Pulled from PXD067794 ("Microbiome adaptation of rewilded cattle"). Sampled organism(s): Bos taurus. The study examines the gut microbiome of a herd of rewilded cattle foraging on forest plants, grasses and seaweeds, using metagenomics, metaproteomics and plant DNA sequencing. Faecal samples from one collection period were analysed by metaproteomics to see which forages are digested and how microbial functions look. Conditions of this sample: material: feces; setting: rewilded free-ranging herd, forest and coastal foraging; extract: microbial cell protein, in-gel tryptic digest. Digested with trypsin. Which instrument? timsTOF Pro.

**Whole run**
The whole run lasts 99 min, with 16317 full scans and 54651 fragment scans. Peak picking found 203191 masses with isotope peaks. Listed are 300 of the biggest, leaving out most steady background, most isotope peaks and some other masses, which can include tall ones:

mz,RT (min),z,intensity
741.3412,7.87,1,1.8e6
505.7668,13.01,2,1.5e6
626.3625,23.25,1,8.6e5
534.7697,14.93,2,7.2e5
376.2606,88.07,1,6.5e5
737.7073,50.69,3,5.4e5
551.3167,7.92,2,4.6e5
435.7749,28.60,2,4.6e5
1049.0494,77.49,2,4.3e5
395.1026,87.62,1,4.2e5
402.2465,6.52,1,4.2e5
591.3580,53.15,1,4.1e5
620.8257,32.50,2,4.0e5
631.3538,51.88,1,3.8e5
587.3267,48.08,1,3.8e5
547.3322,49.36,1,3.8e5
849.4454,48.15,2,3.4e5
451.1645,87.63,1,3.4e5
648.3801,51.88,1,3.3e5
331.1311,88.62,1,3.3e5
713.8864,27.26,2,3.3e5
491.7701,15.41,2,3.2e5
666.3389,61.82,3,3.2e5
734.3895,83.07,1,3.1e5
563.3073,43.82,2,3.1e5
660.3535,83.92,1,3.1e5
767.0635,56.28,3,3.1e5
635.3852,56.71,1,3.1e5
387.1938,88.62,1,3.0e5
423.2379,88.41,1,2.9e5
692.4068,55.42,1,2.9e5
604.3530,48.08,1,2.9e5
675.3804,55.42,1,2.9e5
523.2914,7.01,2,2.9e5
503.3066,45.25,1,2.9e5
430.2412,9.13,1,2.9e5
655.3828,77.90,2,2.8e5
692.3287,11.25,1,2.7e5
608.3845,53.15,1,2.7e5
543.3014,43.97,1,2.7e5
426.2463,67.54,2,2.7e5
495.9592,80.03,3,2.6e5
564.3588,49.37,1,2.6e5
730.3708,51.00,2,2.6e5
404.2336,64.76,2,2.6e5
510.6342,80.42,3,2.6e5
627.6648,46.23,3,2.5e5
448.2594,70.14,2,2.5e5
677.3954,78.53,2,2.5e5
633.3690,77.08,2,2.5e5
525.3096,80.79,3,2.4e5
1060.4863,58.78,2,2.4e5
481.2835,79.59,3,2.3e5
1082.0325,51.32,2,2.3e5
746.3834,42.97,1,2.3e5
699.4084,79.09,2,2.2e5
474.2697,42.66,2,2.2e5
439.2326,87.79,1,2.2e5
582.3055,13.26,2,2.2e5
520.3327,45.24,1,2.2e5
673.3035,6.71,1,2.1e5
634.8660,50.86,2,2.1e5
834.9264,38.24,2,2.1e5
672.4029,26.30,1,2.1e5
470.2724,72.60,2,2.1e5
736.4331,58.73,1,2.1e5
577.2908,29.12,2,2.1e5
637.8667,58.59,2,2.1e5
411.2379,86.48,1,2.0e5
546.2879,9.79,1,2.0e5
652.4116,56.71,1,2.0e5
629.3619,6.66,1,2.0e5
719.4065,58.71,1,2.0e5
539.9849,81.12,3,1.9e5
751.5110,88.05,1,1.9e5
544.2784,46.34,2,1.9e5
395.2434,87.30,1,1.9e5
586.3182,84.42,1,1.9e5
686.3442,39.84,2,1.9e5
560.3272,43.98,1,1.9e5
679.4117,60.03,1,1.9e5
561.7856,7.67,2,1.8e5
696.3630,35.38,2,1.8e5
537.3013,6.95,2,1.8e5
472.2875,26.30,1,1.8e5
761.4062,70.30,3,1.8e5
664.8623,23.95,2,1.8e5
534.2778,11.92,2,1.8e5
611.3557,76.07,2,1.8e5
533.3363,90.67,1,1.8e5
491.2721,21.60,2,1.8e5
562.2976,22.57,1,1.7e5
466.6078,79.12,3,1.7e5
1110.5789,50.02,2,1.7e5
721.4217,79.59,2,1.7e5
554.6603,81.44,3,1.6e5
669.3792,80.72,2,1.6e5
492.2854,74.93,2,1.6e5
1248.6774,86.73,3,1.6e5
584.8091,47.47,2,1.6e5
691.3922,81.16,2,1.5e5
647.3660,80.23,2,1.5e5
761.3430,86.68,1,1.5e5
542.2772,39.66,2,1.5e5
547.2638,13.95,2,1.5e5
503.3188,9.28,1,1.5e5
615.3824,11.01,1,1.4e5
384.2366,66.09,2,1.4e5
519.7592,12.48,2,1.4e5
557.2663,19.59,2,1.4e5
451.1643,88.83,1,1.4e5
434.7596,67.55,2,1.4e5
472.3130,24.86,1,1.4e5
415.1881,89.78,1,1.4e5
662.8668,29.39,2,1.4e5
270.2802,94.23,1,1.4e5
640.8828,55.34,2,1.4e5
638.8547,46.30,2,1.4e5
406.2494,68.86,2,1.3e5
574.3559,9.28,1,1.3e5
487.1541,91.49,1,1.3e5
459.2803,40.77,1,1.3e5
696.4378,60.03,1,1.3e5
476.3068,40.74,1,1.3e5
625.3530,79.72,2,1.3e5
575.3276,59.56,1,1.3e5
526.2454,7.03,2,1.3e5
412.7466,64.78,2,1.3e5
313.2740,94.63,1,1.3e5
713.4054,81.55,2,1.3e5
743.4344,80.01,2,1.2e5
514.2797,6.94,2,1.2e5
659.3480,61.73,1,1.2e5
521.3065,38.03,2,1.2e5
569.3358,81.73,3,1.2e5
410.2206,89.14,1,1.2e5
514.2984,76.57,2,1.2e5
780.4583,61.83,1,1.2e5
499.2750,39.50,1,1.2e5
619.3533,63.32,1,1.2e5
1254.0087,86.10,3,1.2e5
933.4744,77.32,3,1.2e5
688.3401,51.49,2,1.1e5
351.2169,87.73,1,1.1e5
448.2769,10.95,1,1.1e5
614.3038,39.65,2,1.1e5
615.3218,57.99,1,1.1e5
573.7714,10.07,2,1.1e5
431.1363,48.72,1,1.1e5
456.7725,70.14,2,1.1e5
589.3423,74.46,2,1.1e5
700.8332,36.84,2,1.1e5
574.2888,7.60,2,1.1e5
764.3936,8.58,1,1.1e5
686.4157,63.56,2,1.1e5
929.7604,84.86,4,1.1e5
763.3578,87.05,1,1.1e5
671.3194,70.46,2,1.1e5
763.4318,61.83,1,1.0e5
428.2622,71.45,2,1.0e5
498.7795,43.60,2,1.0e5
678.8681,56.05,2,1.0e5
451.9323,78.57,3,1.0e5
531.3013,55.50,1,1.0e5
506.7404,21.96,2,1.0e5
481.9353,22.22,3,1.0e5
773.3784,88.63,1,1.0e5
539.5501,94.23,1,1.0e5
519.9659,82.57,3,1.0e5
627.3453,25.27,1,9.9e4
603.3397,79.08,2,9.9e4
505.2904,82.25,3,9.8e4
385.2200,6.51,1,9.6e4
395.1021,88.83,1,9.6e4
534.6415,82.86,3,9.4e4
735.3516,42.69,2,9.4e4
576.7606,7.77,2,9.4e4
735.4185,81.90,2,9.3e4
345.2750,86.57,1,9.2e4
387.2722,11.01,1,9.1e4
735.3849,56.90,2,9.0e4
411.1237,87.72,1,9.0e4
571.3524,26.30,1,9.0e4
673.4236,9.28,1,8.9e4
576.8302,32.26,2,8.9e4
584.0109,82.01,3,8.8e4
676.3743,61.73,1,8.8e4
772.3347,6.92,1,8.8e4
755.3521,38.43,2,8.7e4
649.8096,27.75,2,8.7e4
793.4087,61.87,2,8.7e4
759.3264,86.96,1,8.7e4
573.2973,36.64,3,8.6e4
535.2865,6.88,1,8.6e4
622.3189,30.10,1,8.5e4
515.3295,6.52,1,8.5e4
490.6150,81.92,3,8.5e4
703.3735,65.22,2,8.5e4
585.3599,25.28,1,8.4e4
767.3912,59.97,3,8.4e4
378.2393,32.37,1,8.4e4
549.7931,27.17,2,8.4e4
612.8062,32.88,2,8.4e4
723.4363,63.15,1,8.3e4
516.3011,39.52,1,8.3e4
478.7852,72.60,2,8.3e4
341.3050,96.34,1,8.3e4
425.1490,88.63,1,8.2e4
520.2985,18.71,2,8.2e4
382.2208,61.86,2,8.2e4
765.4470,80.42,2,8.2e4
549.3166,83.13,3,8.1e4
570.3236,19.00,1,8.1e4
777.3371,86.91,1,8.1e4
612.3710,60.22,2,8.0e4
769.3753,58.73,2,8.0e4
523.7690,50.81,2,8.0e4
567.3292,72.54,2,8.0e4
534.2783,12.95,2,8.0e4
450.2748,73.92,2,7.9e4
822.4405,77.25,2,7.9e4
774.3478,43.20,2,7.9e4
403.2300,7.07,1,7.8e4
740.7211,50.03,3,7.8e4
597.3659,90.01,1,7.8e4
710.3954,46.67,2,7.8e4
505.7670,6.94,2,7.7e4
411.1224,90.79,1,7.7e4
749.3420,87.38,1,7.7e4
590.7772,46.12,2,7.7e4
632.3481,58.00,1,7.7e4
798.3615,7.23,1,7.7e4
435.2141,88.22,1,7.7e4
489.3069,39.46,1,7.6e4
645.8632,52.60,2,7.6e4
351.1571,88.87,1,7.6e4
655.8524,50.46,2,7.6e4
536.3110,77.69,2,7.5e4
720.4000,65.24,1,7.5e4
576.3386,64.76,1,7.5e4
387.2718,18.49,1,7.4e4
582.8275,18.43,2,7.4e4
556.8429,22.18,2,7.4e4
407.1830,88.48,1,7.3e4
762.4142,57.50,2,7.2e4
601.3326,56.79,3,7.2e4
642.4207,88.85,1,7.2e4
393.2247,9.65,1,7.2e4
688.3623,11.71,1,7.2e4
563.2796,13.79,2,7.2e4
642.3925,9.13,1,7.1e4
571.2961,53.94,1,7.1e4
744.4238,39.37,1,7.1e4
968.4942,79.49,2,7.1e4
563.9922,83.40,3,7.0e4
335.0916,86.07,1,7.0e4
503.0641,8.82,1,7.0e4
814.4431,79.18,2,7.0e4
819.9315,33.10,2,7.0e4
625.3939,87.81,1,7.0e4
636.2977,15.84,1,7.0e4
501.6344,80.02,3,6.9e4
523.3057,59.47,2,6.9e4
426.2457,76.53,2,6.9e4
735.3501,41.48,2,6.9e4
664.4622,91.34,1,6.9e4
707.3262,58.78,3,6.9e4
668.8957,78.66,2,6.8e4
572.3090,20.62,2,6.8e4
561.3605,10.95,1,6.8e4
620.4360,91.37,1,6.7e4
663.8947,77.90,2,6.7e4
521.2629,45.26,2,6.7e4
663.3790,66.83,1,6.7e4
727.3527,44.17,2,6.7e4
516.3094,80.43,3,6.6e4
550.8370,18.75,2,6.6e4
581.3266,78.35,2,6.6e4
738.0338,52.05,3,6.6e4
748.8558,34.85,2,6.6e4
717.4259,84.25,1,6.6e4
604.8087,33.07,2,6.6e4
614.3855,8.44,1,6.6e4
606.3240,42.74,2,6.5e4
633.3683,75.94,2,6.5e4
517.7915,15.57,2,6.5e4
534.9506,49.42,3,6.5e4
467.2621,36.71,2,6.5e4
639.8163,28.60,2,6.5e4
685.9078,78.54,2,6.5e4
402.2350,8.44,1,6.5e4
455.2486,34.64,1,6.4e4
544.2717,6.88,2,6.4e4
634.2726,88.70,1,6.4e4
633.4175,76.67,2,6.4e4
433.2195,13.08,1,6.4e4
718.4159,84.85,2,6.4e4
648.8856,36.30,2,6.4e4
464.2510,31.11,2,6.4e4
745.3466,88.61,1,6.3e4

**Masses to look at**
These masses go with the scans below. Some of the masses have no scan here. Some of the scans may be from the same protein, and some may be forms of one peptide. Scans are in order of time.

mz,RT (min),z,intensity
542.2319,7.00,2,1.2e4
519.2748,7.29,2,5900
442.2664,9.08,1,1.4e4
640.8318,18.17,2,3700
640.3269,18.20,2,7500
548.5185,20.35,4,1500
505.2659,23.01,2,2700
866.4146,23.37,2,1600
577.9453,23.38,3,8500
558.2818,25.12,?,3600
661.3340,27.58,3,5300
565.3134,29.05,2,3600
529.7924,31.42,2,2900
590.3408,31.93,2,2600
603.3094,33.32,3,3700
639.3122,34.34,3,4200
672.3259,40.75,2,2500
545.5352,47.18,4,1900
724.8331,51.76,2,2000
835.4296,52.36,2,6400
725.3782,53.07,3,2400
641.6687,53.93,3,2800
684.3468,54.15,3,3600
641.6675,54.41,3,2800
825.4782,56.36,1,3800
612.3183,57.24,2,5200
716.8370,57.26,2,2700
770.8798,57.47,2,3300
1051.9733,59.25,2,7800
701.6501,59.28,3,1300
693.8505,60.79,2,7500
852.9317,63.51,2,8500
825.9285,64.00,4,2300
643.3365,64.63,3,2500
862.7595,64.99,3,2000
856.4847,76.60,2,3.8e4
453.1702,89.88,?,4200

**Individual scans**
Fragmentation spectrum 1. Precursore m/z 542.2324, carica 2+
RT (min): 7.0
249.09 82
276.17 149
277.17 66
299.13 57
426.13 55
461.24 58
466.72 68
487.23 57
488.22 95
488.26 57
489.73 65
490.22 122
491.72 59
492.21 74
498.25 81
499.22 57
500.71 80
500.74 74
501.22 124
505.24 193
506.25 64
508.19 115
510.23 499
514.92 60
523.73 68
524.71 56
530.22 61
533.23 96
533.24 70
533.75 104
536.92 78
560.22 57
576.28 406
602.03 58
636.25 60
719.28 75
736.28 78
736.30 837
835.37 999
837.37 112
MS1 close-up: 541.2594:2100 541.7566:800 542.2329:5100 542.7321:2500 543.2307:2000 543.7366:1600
Possible sequences:
  TM[Oxidation]VC[Carbamidomethyl]AGGDTR	99%
From: Proproteinase E (P05805)
Peak assignments:
ion	m/z
y2 +TR	276.17
y5 +GGD	505.24
y6 +A	576.28
y7 +C[Carbamidomethyl]	736.30
y8 +V	835.37
b2 +TM[Oxidation]	249.09
b4 +VC[Carbamidomethyl]	508.19
b6 +AG	636.25
y5-H2O	487.23
y5-NH3	488.22
y7-NH3	719.28
prec-CH4SO++	510.23
prec-H2O++	533.23

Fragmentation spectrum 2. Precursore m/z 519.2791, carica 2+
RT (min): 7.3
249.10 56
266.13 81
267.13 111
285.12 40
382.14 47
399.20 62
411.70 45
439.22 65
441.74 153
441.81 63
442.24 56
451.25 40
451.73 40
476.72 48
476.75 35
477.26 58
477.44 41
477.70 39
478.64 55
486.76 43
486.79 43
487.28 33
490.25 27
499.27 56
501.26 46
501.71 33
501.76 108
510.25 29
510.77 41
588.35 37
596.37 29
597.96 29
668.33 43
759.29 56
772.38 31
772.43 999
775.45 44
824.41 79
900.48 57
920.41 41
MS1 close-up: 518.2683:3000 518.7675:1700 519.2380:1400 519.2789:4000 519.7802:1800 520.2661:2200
Possible sequences:
  HQPSSNIVR	40%
From: Scavenger receptor cysteine-rich domain-containing protein DMBT1 (DMBT1, A0A3Q1MI76), if the peptide is right
Peak assignments:
ion	m/z
y5	588.35
y7 +PS	772.43
y8 +Q	900.48
y8-H2O++	441.74
y8-NH3++	442.24
prec-NH3++	510.77

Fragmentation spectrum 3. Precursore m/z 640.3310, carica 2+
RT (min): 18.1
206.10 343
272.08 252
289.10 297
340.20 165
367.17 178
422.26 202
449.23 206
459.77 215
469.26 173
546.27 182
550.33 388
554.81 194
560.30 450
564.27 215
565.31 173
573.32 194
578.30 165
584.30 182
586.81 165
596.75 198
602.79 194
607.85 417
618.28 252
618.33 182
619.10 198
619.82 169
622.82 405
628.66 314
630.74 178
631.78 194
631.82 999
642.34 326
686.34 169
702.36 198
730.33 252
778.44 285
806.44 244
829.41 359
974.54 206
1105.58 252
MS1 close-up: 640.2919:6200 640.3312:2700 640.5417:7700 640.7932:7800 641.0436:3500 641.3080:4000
Possible sequences:
  C[Carbamidomethyl]QGRVEVLYR	90%
From: Scavenger receptor cysteine-rich domain-containing protein DMBT1 (DMBT1, A0A3Q1MI76)
Peak assignments:
ion	m/z
y4	550.33
y5++ +E	340.20
y6 +V	778.44
b2 +C[Carbamidomethyl]Q	289.10
b6	730.33
b7 +V	829.41
y8-NH3	974.54
prec-NH3++	631.82

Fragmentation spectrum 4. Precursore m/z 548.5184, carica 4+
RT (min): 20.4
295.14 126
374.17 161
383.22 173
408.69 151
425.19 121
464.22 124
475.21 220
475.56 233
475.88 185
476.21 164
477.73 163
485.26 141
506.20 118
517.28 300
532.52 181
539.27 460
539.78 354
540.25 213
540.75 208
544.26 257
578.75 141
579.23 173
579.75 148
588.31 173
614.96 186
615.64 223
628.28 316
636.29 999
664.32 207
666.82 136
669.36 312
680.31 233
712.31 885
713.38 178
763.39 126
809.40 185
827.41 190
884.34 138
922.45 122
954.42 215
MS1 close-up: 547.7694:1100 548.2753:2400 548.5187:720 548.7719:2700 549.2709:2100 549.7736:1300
Possible sequences:
  VGKPGSNKPAVFM[Oxidation]DC[Carbamidomethyl]GFHAR	90%
From: Carboxypeptidase B (CPB1, P00732)
Peak assignments:
ion	m/z
y3 +HAR	383.22
y6++ +C[Carbamidomethyl]GF	374.17
y9++ +FM[Oxidation]D	578.75
y10++ +V	628.28
y12++ +PA	712.31
y12+++	475.21
y17+++	636.29
prec-CH4SO++++	532.52
prec-NH3++++	544.26

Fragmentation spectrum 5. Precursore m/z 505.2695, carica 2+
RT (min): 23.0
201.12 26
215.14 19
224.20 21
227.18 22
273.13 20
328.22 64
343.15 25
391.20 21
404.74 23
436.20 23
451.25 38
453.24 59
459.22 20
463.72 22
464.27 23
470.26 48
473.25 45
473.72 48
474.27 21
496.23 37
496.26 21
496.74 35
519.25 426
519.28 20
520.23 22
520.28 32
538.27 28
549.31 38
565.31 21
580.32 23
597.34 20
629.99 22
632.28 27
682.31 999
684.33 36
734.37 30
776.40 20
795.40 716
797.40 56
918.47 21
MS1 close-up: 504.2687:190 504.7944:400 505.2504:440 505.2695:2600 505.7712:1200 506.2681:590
Possible sequences:
  TLIYGDATR	98%
From: Ig lamda chain variable region (A0A6B9SE63)
Peak assignments:
ion	m/z
y5	519.25
y6 +Y	682.31
y7 +I	795.40
b2 +TL	215.14
b3 +I	328.22
b7	734.37
prec-H2O++	496.26
int LI	227.18

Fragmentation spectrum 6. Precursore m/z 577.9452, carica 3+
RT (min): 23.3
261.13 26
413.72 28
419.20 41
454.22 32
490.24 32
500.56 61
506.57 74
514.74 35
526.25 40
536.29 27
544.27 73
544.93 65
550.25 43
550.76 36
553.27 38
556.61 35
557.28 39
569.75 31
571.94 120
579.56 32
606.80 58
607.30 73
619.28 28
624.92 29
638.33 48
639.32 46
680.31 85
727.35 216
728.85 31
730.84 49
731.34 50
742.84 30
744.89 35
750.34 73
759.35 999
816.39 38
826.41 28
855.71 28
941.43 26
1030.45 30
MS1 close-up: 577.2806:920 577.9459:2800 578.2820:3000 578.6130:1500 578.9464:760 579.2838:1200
Possible sequences:
  TLGTM[Oxidation]IASDTSGDYRK	99%
From: Annexin A7 (ANXA7, P20072)
Peak assignments:
ion	m/z
y5	638.33
y7 +TS	826.41
y8 +D	941.43
y9++ +S	514.74
y10++ +A	550.25
y11++ +I	606.80
y12++ +M[Oxidation]	680.31
y13++ +T	730.84
y14++ +G	759.35
y14+++	506.57
y14-CH4SO++	727.35
y14-H2O++	750.34
prec-CH4SO+++	556.61
prec-H2O+++	571.94
int M[Oxidation]I	261.13
int LGTM[Oxidation]	419.20
y11++ iso1	607.30
y13++ iso1	731.34

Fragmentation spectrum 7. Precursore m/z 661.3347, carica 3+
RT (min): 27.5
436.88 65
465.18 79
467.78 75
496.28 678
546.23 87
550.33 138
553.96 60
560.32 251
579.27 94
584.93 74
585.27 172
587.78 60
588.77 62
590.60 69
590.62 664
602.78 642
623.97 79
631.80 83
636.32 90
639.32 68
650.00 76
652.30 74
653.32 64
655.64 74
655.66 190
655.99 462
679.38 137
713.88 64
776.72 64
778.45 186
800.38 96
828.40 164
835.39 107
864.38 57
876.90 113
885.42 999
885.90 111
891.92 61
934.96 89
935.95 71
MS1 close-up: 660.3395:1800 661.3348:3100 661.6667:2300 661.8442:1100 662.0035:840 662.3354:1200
Possible sequences:
  LVNGGDRC[Trioxidation]QGRVEVLYR	80%
From: Scavenger receptor cysteine-rich domain-containing protein DMBT1 (DMBT1, A0A3Q1MI76), if the peptide is right
Peak assignments:
ion	m/z
y4	550.33
y5 +E	679.38
y6 +V	778.45
y7++ +R	467.78
y8++ +G	496.28
y9++ +Q	560.32
y11++ +RC[Trioxidation]	713.88
y14++ +GGD	828.40
y15++ +N	885.42
y15+++	590.62
y16++ +V	934.96
b11++	602.78
b12++ +V	652.30
y15-NH3++	876.90
prec-NH3+++	655.66

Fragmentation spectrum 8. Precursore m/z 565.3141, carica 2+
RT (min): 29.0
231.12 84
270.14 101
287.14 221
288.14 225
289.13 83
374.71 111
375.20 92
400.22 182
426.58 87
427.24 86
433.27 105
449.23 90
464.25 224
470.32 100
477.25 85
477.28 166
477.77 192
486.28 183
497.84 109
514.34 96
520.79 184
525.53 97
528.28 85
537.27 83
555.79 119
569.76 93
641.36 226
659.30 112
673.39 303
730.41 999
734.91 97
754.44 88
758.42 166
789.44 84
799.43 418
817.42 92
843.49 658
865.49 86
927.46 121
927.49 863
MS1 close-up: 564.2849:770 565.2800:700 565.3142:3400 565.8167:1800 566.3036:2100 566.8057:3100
Possible sequences:
  SAQLGDKVQLA	99%
From: Proproteinase E (P05805)
Peak assignments:
ion	m/z
y6	673.39
y7 +G	730.41
y8 +L	843.49
y9++ +Q	486.28
b3 +SAQ	287.14
b4 +L	400.22
b8	799.43
b9 +Q	927.49
b9++	464.25
b10++ +L	520.79
y9-H2O++	477.28
y9-NH3++	477.77

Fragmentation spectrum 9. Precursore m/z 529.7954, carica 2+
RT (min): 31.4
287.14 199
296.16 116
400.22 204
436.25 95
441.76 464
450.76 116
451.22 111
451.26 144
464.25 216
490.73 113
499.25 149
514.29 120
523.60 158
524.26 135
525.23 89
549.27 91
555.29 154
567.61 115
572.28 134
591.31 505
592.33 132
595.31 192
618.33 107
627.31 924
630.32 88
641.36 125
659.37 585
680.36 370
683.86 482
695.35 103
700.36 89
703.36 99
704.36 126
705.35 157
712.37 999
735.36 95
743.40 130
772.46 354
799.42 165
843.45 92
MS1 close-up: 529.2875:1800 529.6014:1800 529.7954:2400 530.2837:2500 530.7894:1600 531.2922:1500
Against scan 8, this peptide measures about 71.04 Da lighter. Shared peaks include scan 8's b3, b4, b8 and b9++. Moved by the same mass, divided by the ion's charge: scan 8's y7 to 659.37 (y6 here), y8 to 772.46 (y7 here), y9++ to 450.76 (y8++ here).
Possible sequences:
  SAQLGDKVQL	99%
From: Proproteinase E (P05805)
Peak assignments:
ion	m/z
y6	659.37
y7 +L	772.46
y8++ +Q	450.76
b3 +SAQ	287.14
b4 +L	400.22
b6 +GD	572.28
b7 +K	700.36
b8 +V	799.42
b9++ +Q	464.25
y6-H2O	641.36
y8-H2O++	441.76

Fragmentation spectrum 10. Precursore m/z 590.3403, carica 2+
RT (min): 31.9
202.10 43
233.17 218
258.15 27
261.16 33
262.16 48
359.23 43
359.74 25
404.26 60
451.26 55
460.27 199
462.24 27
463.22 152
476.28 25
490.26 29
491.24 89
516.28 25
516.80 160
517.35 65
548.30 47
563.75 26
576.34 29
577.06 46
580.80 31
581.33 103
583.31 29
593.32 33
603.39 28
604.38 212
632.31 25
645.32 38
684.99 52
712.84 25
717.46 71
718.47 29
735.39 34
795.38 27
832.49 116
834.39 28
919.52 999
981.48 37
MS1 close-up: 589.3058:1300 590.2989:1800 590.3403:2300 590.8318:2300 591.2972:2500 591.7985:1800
Possible sequences:
  FISDISITKR	99%
From: Scavenger receptor cysteine-rich domain-containing protein DMBT1 (DMBT1, A0A3Q1MI76)
Peak assignments:
ion	m/z
y3 +TKR	404.26
y4 +I	517.35
y5 +S	604.38
y6 +I	717.46
y6++	359.23
y7 +D	832.49
y8 +S	919.52
y8++	460.27
y9++ +I	516.80
b2 +FI	261.16
b4 +SD	463.22
y8-H2O++	451.26
b6-H2O	645.32
a2	233.17
prec-H2O++	581.33

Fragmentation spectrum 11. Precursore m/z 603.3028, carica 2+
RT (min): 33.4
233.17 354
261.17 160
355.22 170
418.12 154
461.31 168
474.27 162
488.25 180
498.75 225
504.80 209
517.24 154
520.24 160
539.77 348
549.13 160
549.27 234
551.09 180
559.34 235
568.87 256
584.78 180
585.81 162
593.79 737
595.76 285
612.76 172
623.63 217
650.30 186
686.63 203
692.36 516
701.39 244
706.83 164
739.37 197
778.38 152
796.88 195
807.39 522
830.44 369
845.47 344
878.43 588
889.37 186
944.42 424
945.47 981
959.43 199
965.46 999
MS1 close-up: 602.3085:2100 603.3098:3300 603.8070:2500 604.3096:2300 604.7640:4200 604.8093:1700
Possible sequences: no confident match

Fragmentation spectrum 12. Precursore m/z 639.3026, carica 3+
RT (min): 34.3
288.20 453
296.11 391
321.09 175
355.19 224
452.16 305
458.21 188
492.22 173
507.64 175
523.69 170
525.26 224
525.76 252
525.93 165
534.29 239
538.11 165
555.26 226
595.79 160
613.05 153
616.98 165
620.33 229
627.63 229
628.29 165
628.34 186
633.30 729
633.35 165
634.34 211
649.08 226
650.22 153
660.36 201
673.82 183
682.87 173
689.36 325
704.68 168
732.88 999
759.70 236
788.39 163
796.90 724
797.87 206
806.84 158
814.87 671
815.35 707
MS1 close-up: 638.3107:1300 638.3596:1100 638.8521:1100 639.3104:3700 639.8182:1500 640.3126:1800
Possible sequences:
  C[Carbamidomethyl]YQSEFGRDLEKDIR	90%
From: Annexin A7 (ANXA7, P20072)
Peak assignments:
ion	m/z
y2 +IR	288.20
y5 +EKD	660.36
y11++	689.36
y12++ +S	732.88
y13++ +Q	796.90
b3 +C[Carbamidomethyl]YQ	452.16
y13-NH3++	788.39
b5-H2O	650.22
a2	296.11
prec-H2O+++	633.30

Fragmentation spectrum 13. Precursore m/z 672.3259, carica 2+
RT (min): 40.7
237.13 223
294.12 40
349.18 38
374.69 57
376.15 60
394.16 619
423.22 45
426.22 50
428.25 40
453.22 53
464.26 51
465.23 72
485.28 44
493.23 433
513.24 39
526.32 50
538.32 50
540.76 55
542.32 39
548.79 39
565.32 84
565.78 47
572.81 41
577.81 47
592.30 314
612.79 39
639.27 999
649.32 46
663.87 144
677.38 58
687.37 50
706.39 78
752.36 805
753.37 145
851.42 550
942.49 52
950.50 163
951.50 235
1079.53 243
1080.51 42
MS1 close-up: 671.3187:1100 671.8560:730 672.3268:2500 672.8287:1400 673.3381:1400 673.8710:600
Possible sequences:
  TYQ[Deamidated]VVLGEYDR	99%
From: Proproteinase E (P05805)
Peak assignments:
ion	m/z
y5	639.27
y6 +L	752.36
y7 +V	851.42
y7++	426.22
y8 +V	950.50
y9 +Q[Deamidated]	1079.53
b3 +TYQ[Deamidated]	394.16
b4 +V	493.23
b5 +V	592.30
b3-H2O	376.15
b6-H2O	687.37
a2	237.13
a4	465.23

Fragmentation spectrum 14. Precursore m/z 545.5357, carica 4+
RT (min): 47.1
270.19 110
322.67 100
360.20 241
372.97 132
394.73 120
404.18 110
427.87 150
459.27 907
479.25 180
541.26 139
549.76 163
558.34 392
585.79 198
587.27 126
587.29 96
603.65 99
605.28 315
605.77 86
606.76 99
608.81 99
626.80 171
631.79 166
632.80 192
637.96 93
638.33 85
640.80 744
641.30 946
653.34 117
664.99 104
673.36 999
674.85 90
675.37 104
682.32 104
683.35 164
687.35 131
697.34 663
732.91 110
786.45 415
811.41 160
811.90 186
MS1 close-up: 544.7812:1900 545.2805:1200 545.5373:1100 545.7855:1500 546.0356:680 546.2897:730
Possible sequences:
  KAM[Oxidation]KGFGTDEQAIIDVVANR	90%
From: Annexin A7 (ANXA7, P20072)
Peak assignments:
ion	m/z
y3 +ANR	360.20
y4 +V	459.27
y5 +V	558.34
y6 +D	673.36
y7 +I	786.45
b10++	541.26
b11++ +Q	605.28
b12++ +A	640.80
b13++ +I	697.34
b12-H2O++	631.79
b12++ iso1	641.30

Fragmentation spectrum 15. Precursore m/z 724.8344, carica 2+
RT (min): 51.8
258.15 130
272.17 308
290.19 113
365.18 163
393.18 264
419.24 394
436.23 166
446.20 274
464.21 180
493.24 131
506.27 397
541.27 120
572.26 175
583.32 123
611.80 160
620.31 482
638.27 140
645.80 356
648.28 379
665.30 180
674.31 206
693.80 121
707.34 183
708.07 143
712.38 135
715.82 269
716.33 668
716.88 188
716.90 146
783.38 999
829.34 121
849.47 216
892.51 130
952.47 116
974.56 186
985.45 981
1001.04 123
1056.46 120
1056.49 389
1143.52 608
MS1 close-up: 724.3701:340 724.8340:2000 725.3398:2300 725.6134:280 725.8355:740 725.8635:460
Possible sequences:
  TGFSAW[Oxidation]YNSFPR	90%
From: Scavenger receptor cysteine-rich domain-containing protein DMBT1 (DMBT1, A0A3Q1MI76)
Peak assignments:
ion	m/z
y2 +PR	272.17
y3 +F	419.24
y4 +S	506.27
y5 +N	620.31
y6 +Y	783.38
y7 +W[Oxidation]	985.45
y7++	493.24
y8 +A	1056.49
y9 +S	1143.52
y9++	572.26
y10++ +F	645.80
y11++ +G	674.31
b4	393.18
b5 +A	464.21
b7 +W[Oxidation]Y	829.34
y11-H2O++	665.30
b5-H2O	446.20
b6-H2O	648.28
a4	365.18
prec-H2O++	715.82
prec-NH3++	716.33

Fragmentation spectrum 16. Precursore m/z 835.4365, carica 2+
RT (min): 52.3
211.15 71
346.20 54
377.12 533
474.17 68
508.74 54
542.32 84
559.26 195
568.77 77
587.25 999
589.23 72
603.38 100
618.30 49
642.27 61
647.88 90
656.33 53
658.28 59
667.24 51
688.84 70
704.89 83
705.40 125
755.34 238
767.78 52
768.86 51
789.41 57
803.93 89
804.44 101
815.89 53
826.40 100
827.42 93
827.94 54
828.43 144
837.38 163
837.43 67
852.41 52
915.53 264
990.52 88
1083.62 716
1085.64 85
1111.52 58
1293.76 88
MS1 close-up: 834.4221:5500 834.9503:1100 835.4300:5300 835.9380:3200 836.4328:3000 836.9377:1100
Possible sequences:
  M[Oxidation]NDPLPAPSQPIVFK	99%
From: Protein HP-25 homolog 2 (Q2KIU3)
Peak assignments:
ion	m/z
y5	603.38
y8 +PSQ	915.53
y10 +PA	1083.62
y10++	542.32
y12 +PL	1293.76
y13++ +D	704.89
b3 +M[Oxidation]ND	377.12
b4 +P	474.17
b5 +L	587.25
b7 +PA	755.34
b8 +P	852.41
a5	559.26
y13++ iso1	705.40

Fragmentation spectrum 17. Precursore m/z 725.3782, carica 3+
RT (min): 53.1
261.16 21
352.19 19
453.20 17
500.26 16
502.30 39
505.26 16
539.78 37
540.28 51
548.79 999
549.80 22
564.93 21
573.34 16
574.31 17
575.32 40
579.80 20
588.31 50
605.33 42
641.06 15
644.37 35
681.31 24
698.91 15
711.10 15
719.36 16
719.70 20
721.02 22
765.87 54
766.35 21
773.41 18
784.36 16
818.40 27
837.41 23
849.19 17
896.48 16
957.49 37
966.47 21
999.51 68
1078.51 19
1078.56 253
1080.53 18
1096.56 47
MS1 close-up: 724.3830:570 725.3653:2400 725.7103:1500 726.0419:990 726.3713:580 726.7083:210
Possible sequences: no reliable match

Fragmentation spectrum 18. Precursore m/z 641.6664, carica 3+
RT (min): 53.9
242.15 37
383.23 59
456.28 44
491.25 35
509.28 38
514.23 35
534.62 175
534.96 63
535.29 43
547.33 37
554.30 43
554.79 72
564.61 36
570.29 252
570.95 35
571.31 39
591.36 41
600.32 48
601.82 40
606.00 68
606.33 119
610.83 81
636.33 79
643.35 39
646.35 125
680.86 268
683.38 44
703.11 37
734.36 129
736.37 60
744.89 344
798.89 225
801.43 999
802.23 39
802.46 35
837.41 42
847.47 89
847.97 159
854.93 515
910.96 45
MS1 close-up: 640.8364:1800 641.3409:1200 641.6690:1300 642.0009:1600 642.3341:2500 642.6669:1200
Possible sequences: no confident match

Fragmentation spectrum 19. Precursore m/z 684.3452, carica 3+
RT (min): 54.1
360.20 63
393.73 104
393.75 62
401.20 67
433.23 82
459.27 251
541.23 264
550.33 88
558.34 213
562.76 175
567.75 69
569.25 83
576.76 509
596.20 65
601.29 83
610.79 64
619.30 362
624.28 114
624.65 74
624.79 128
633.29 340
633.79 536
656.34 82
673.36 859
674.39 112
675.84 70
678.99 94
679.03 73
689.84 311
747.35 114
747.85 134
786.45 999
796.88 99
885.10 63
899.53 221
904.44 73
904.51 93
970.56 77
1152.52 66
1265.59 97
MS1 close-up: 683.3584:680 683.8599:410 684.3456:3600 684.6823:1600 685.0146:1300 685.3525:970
Relative to scan 14, this peptide measures about 128.10 Da lighter. Shared peaks include scan 14's y3, y4, y5, y6 and y7. Moved by the same mass, divided by the ion's charge: that scan's b11++ to 541.23 (b10++ here), b12++ to 576.76 (b11++ here), b13++ to 633.29 (b12++ here).
Possible sequences:
  AM[Oxidation]KGFGTDEQAIIDVVANR	90%
From: Annexin A7 (ANXA7, P20072)
Peak assignments:
ion	m/z
y3 +ANR	360.20
y4 +V	459.27
y5 +V	558.34
y6 +D	673.36
y7 +I	786.45
y7++	393.73
y8 +I	899.53
y9 +A	970.56
b10++	541.23
b11 +A	1152.52
b11++	576.76
b12 +I	1265.59
b12++	633.29
b13++ +I	689.84
b14++ +D	747.35
b15++ +V	796.88
y6-NH3	656.34
b11-H2O++	567.75
b12-H2O++	624.28
b12-NH3++	624.79
b14++ iso1	747.85

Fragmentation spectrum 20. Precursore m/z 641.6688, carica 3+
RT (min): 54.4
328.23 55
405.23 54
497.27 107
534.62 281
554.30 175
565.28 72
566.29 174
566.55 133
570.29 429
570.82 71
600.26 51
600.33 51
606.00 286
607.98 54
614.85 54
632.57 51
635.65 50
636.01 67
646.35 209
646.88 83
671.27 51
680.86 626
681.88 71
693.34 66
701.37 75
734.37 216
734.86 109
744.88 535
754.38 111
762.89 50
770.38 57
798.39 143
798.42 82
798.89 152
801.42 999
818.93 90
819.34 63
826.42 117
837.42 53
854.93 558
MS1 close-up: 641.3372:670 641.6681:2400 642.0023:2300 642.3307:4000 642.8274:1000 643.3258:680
Possible sequences: none found

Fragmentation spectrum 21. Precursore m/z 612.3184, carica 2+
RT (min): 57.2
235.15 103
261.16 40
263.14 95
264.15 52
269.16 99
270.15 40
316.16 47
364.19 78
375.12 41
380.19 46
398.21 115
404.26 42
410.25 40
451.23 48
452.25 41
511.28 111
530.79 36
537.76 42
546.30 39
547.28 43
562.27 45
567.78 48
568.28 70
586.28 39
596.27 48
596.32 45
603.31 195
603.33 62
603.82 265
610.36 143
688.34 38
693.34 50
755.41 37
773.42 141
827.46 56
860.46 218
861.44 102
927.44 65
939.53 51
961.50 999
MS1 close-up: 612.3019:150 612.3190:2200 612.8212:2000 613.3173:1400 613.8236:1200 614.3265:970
Possible sequences:
  YVTSYVLEHL	99%
From: Carboxypeptidase B (CPB1, P00732)
Peak assignments:
ion	m/z
y2 +HL	269.16
y3 +E	398.21
y4 +L	511.28
y5 +V	610.36
y6 +Y	773.42
y7 +S	860.46
y8 +T	961.50
y9++ +V	530.79
b2 +YV	263.14
b3 +T	364.19
y3-H2O	380.19
y6-H2O	755.41
b5-H2O	596.27
b9-H2O++	537.76
a2	235.15
prec-H2O++	603.31
prec-NH3++	603.82

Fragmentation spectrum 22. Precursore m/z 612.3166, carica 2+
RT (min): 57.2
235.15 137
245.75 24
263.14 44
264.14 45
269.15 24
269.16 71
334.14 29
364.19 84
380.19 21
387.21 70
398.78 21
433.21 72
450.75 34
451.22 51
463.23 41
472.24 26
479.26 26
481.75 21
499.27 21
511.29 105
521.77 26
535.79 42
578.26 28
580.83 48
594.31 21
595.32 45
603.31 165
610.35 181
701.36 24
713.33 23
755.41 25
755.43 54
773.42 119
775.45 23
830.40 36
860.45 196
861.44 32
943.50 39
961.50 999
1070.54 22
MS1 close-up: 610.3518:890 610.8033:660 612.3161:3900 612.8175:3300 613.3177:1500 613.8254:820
Same precursor as scan 21 and at about the same time. Recurring here: scan 21's b2, b3, y2, y4, y5, y6, y7 and y8.
Possible sequences:
  YVTSYVLEHL	99%
From: Carboxypeptidase B (CPB1, P00732)
Peak assignments:
ion	m/z
y2 +HL	269.16
y4 +LE	511.29
y5 +V	610.35
y6 +Y	773.42
y6++	387.21
y7 +S	860.45
y8 +T	961.50
b2 +YV	263.14
b3 +T	364.19
b4 +S	451.22
y3-H2O	380.19
y6-H2O	755.41
y8-H2O	943.50
y8-H2O++	472.24
y9-H2O++	521.77
b4-H2O	433.21
prec-H2O++	603.31

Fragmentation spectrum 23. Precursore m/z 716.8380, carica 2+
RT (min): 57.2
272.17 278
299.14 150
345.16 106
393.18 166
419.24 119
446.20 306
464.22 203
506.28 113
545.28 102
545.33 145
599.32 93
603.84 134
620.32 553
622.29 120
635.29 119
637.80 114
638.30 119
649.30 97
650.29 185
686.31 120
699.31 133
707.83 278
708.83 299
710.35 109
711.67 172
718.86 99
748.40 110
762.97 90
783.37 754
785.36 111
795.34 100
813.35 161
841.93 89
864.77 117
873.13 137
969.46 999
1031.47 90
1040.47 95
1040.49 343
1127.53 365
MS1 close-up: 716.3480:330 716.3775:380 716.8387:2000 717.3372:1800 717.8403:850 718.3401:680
Compared with scan 15, this peptide measures about 15.99 Da lighter. The peaks in common include that scan's b4, b5, y2, y3, y4, y5 and y6. Shifted by that mass, divided by the ion's charge: that scan's b7 to 813.35, y7 to 969.46, y8 to 1040.49, y9 to 1127.53, y10++ to 637.80.
Possible sequences:
  TGFSAWYNSFPR	99%
From: Scavenger receptor cysteine-rich domain-containing protein DMBT1 (DMBT1, A0A3Q1MI76)
Peak assignments:
ion	m/z
y2 +PR	272.17
y3 +F	419.24
y4 +S	506.28
y5 +N	620.32
y6 +Y	783.37
y7 +W	969.46
y8 +A	1040.49
y9 +S	1127.53
y10++ +F	637.80
b4	393.18
b5 +A	464.22
b6 +W	650.29
b7 +Y	813.35
b5-H2O	446.20
b7-H2O	795.34
a7	785.36
prec-H2O++	707.83
int SAW	345.16
y10++ iso1	638.30

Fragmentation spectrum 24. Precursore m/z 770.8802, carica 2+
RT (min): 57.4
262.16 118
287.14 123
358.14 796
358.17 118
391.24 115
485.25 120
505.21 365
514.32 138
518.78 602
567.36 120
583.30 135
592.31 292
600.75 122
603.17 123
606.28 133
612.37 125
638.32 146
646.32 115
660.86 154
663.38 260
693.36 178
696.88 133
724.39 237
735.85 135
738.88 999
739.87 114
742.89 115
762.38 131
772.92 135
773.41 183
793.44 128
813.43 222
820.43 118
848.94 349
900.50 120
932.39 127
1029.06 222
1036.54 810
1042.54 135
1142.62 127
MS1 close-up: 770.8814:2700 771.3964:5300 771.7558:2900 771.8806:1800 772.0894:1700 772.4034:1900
Possible sequences:
  [Gln->pyro-Glu]-QM[Oxidation]VFPFESGKPFK	90%
From: Galectin (LGALS3, A6QLZ0)
Peak assignments:
ion	m/z
y3 +PFK	391.24
y6 +SGK	663.38
y9 +PFE	1036.54
y9++	518.78
y10++ +F	592.31
b3 +[Gln->pyro-Glu]-QM[Oxidation]V	358.14
b4 +F	505.21
y10-H2O++	583.30
prec-CH4SO++	738.88
prec-NH3++	762.38
int PFESGK	646.32

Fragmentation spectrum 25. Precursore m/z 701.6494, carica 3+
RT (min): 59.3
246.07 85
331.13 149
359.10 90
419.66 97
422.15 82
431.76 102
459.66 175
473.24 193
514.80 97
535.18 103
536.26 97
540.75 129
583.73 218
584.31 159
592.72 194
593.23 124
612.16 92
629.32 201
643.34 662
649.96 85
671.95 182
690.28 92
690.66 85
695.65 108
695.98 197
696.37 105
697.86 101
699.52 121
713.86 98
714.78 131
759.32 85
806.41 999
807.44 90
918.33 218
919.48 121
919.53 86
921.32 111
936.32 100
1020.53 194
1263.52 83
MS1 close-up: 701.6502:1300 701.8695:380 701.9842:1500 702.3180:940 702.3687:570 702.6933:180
Possible sequences:
  ASENSEC[Carbamidomethyl]SAFTLYGIYYK	90%
From: Colipase (CLPS, A0JNQ7)
Peak assignments:
ion	m/z
y3 +YYK	473.24
y5 +GI	643.34
y6 +Y	806.41
y7 +L	919.48
y8 +T	1020.53
y9++ +F	584.31
b9	936.32
b9-H2O	918.33
prec-H2O+++	695.65
prec-NH3+++	695.98

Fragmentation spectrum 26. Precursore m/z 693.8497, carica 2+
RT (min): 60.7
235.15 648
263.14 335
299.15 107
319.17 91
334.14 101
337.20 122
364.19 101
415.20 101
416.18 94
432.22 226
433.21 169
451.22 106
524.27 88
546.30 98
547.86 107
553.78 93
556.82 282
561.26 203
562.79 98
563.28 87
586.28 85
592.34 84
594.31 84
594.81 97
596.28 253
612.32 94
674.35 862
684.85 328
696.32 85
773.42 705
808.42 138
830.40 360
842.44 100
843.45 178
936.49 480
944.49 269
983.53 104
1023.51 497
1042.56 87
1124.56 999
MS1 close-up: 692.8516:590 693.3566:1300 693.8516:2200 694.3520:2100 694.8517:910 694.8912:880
Relative to scan 21, the neutral mass is about 163.06 Da heavier. The peaks in common include scan 21's b2 and b3. Moved by the same mass: that scan's y2 to 432.22 (y3 here), y3 to 561.26 (y4 here), y4 to 674.35 (y5 here), y5 to 773.42 (y6 here), y6 to 936.49 (y7 here).
Possible sequences:
  YVTSYVLEHLY	99%
From: Carboxypeptidase B (CPB1, P00732)
Peak assignments:
ion	m/z
y3 +HLY	432.22
y4 +E	561.26
y5 +L	674.35
y6 +V	773.42
y7 +Y	936.49
y8 +S	1023.51
y9 +T	1124.56
y9++	562.79
y10++ +V	612.32
b2 +YV	263.14
b3 +T	364.19
b4 +S	451.22
y9-H2O++	553.78
b4-H2O	433.21
b5-H2O	596.28
b7-H2O	808.42
b10-H2O++	594.31
a2	235.15
prec-H2O++	684.85
b10-H2O++ iso1	594.81

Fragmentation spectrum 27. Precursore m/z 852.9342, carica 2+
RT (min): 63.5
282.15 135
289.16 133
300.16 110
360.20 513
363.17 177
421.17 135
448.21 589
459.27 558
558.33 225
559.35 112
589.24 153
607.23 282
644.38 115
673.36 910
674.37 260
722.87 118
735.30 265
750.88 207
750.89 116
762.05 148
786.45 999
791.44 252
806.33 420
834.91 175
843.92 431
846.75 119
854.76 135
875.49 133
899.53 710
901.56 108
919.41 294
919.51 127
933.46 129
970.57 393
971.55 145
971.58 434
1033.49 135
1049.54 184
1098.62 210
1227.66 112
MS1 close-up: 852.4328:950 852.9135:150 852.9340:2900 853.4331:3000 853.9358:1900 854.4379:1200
Against scan 19, the neutral mass is about 346.16 Da lighter. The peaks in common include that scan's y3, y4, y5, y6, y7, y8 and y9. Moved by the same mass: that scan's b12 to 919.41 (b9 here).
Possible sequences:
  GFGTDEQAIIDVVANR	99%
From: Annexin A7 (ANXA7, P20072)
Peak assignments:
ion	m/z
y2 +NR	289.16
y3 +A	360.20
y4 +V	459.27
y5 +V	558.33
y6 +D	673.36
y7 +I	786.45
y8 +I	899.53
y9 +A	970.57
y10 +Q	1098.62
y11 +E	1227.66
y14++ +GTD	750.88
b4	363.17
b6 +DE	607.23
b7 +Q	735.30
b8 +A	806.33
b9 +I	919.41
prec-H2O++	843.92
int FGTD	421.17
y9 iso1	971.58

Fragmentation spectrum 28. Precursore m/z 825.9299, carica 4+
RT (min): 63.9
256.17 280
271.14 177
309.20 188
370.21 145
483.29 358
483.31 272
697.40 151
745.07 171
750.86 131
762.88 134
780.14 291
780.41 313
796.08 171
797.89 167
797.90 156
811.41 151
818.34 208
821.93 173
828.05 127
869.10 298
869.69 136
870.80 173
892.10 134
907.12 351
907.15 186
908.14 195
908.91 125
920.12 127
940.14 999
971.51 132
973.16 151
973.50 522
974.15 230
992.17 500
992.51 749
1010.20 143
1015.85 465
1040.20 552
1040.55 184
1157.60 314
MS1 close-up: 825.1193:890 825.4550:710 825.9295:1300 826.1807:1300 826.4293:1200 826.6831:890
Possible sequences: unidentified

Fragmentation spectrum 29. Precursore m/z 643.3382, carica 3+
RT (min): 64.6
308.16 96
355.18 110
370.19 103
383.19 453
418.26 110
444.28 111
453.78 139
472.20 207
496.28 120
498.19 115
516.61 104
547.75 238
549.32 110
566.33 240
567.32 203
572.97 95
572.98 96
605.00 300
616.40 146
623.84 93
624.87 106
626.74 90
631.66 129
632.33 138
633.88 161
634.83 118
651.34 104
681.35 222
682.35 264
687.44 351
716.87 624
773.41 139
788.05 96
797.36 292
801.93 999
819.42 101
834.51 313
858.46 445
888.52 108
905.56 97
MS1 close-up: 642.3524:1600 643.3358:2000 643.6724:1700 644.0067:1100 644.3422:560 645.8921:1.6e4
Possible sequences:
  EVPVAGEDRWFKLEPR	35%
From: BAI1 associated protein 3 (BAIAP3, A0AAA9TLY5), if the peptide is right
Peak assignments:
ion	m/z
y8++	566.33
y9++ +D	623.84
y11++ +GE	716.87
y13++ +VA	801.93
b5	496.28
b7 +GE	682.35
b8 +D	797.36
b3-H2O	308.16

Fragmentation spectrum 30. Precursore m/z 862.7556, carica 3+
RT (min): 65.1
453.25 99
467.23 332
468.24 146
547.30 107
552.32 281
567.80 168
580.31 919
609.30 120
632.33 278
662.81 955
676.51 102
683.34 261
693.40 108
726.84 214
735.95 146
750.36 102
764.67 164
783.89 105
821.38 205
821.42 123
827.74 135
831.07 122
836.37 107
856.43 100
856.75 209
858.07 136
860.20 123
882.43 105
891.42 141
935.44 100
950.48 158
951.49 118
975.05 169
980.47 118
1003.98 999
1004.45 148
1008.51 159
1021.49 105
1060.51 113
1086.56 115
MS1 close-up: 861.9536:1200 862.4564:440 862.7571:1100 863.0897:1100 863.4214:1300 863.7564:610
Possible sequences:
  YGFVLPESQIQP[Oxidation]TC[Carbamidomethyl]EETM[Oxidation]LAIK	35%
From: Carboxypeptidase B (CPB1, P00732), if the peptide is right
Peak assignments:
ion	m/z
y8	950.48
y11++ +P[Oxidation]TC[Carbamidomethyl]	662.81
y12++ +Q	726.84
y17++	1003.98
y18++ +L	1060.51
b4	467.23
b5 +L	580.31
b9	1021.49
b9-NH3	1004.45
a5	552.32
prec-H2O+++	856.75
int PESQIQ	683.34

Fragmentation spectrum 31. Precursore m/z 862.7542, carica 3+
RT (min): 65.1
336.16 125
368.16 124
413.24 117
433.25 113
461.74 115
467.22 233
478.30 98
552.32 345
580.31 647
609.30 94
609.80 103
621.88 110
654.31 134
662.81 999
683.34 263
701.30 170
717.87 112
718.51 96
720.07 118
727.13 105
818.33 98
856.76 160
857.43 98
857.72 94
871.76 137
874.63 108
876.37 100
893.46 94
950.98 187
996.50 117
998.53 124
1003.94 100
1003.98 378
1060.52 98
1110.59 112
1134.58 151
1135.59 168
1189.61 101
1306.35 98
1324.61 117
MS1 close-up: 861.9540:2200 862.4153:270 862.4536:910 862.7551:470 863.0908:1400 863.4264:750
Possible sequences:
  YGFVLPESQIQP[Oxidation]TC[Carbamidomethyl]EETM[Oxidation]LAIK	30%
From: Carboxypeptidase B (CPB1, P00732), if the peptide is right
Peak assignments:
ion	m/z
y11	1324.61
y11++	662.81
y17++	1003.98
y18++ +L	1060.52
b3 +YGF	368.16
b4 +V	467.22
b5 +L	580.31
b10	1134.58
a5	552.32
prec-H2O+++	856.76
int PESQIQ	683.34
b10 iso1	1135.59

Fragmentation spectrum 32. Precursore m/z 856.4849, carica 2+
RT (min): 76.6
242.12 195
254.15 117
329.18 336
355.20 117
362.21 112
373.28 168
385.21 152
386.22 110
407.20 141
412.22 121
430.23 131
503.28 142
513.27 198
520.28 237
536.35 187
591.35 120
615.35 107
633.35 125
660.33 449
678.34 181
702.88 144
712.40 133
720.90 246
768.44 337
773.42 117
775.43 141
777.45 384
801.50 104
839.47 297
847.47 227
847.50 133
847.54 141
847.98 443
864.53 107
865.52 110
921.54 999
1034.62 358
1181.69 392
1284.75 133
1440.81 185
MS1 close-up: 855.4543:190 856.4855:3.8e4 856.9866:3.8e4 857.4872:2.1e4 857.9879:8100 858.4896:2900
Possible sequences:
  SAIGTTFLGNTIYLLK	99%
From: Carboxypeptidase B (CPB1, P00732)
Peak assignments:
ion	m/z
y3 +LLK	373.28
y4 +Y	536.35
y7 +NTI	864.53
y8 +G	921.54
y9 +L	1034.62
y10 +F	1181.69
y10++	591.35
y13 +GTT	1440.81
y13++	720.90
y14++ +I	777.45
b4	329.18
b5 +T	430.23
b7 +TF	678.34
y7-NH3	847.50
y11-NH3++	633.35
y13-NH3++	712.40
y14-H2O++	768.44
b3-H2O	254.15
b5-H2O	412.22
b6-H2O	513.27
b7-H2O	660.33
b8-H2O	773.42
prec-H2O++	847.47
prec-NH3++	847.98

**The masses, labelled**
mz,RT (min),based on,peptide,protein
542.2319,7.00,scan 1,TM[Oxidation]VC[Carbamidomethyl]AGGDTR,Proproteinase E (P05805)
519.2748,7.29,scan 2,HQPSSNIVR (only a guess),"DMBT1, if the peptide is right"
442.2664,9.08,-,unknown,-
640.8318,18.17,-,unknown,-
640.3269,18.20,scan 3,C[Carbamidomethyl]QGRVEVLYR,DMBT1
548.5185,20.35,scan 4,VGKPGSNKPAVFM[Oxidation]DC[Carbamidomethyl]GFHAR,CPB1
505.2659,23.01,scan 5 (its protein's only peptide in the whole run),TLIYGDATR,Ig lamda chain variable region (A0A6B9SE63) (rests on one peptide)
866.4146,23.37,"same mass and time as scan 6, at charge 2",TLGTM[Oxidation]IASDTSGDYRK,ANXA7
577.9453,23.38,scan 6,TLGTM[Oxidation]IASDTSGDYRK,ANXA7
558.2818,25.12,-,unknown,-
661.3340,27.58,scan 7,LVNGGDRC[Trioxidation]QGRVEVLYR (uncertain),"DMBT1, if the peptide is right"
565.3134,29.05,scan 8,SAQLGDKVQLA,Proproteinase E (P05805)
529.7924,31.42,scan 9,SAQLGDKVQL,Proproteinase E (P05805)
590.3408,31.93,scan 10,FISDISITKR,DMBT1
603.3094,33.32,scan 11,unknown,-
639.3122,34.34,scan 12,C[Carbamidomethyl]YQSEFGRDLEKDIR,ANXA7
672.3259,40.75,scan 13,TYQ[Deamidated]VVLGEYDR,Proproteinase E (P05805)
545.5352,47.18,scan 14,KAM[Oxidation]KGFGTDEQAIIDVVANR,ANXA7
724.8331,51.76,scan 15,TGFSAW[Oxidation]YNSFPR,DMBT1
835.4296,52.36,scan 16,M[Oxidation]NDPLPAPSQPIVFK,Protein HP-25 homolog 2 (Q2KIU3)
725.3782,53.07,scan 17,unknown,-
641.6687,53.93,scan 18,unknown,-
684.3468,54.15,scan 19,AM[Oxidation]KGFGTDEQAIIDVVANR,ANXA7
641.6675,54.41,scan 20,unknown,-
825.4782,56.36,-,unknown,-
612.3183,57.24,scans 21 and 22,YVTSYVLEHL,CPB1
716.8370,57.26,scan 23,TGFSAWYNSFPR,DMBT1
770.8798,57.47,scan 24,[Gln->pyro-Glu]-QM[Oxidation]VFPFESGKPFK,LGALS3
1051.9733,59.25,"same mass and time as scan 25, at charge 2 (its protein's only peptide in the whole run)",ASENSEC[Carbamidomethyl]SAFTLYGIYYK,CLPS (rests on one peptide)
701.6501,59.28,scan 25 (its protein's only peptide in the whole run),ASENSEC[Carbamidomethyl]SAFTLYGIYYK,CLPS (rests on one peptide)
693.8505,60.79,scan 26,YVTSYVLEHLY,CPB1
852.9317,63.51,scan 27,GFGTDEQAIIDVVANR,ANXA7
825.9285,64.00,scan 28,unknown,-
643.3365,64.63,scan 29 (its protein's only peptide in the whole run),EVPVAGEDRWFKLEPR (only a guess),"BAIAP3, if the peptide is right (rests on one peptide)"
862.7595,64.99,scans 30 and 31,YGFVLPESQIQP[Oxidation]TC[Carbamidomethyl]EETM[Oxidation]LAIK (only a guess),"CPB1, if the peptide is right"
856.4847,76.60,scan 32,SAIGTTFLGNTIYLLK,CPB1
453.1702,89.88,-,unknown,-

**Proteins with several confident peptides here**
- Scans 1, 8, 9 and 13: 4 peptides of Proproteinase E (P05805). These scans cover residues 63-73, 115-125 and 184-193 of its 253 residues.
- Scans 3, 10, 15 and 23: 3 peptides of Scavenger receptor cysteine-rich domain-containing protein DMBT1 (DMBT1, A0A3Q1MI76). These scans cover residues 93-102, 853-864 and 1094-1103 of its 1454 residues. Scans 2 and 7 may belong here too.
- Scans 4, 21, 22, 26 and 32: 4 peptides of Carboxypeptidase B (CPB1, P00732). These scans cover residues 143-178 and 407-417 of its 417 residues. Scans 30 and 31 may belong here too.
- Scans 6, 12, 14, 19 and 27: 5 peptides of Annexin A7 (ANXA7, P20072). These scans cover residues 171-190, 273-287 and 440-455 of its 463 residues.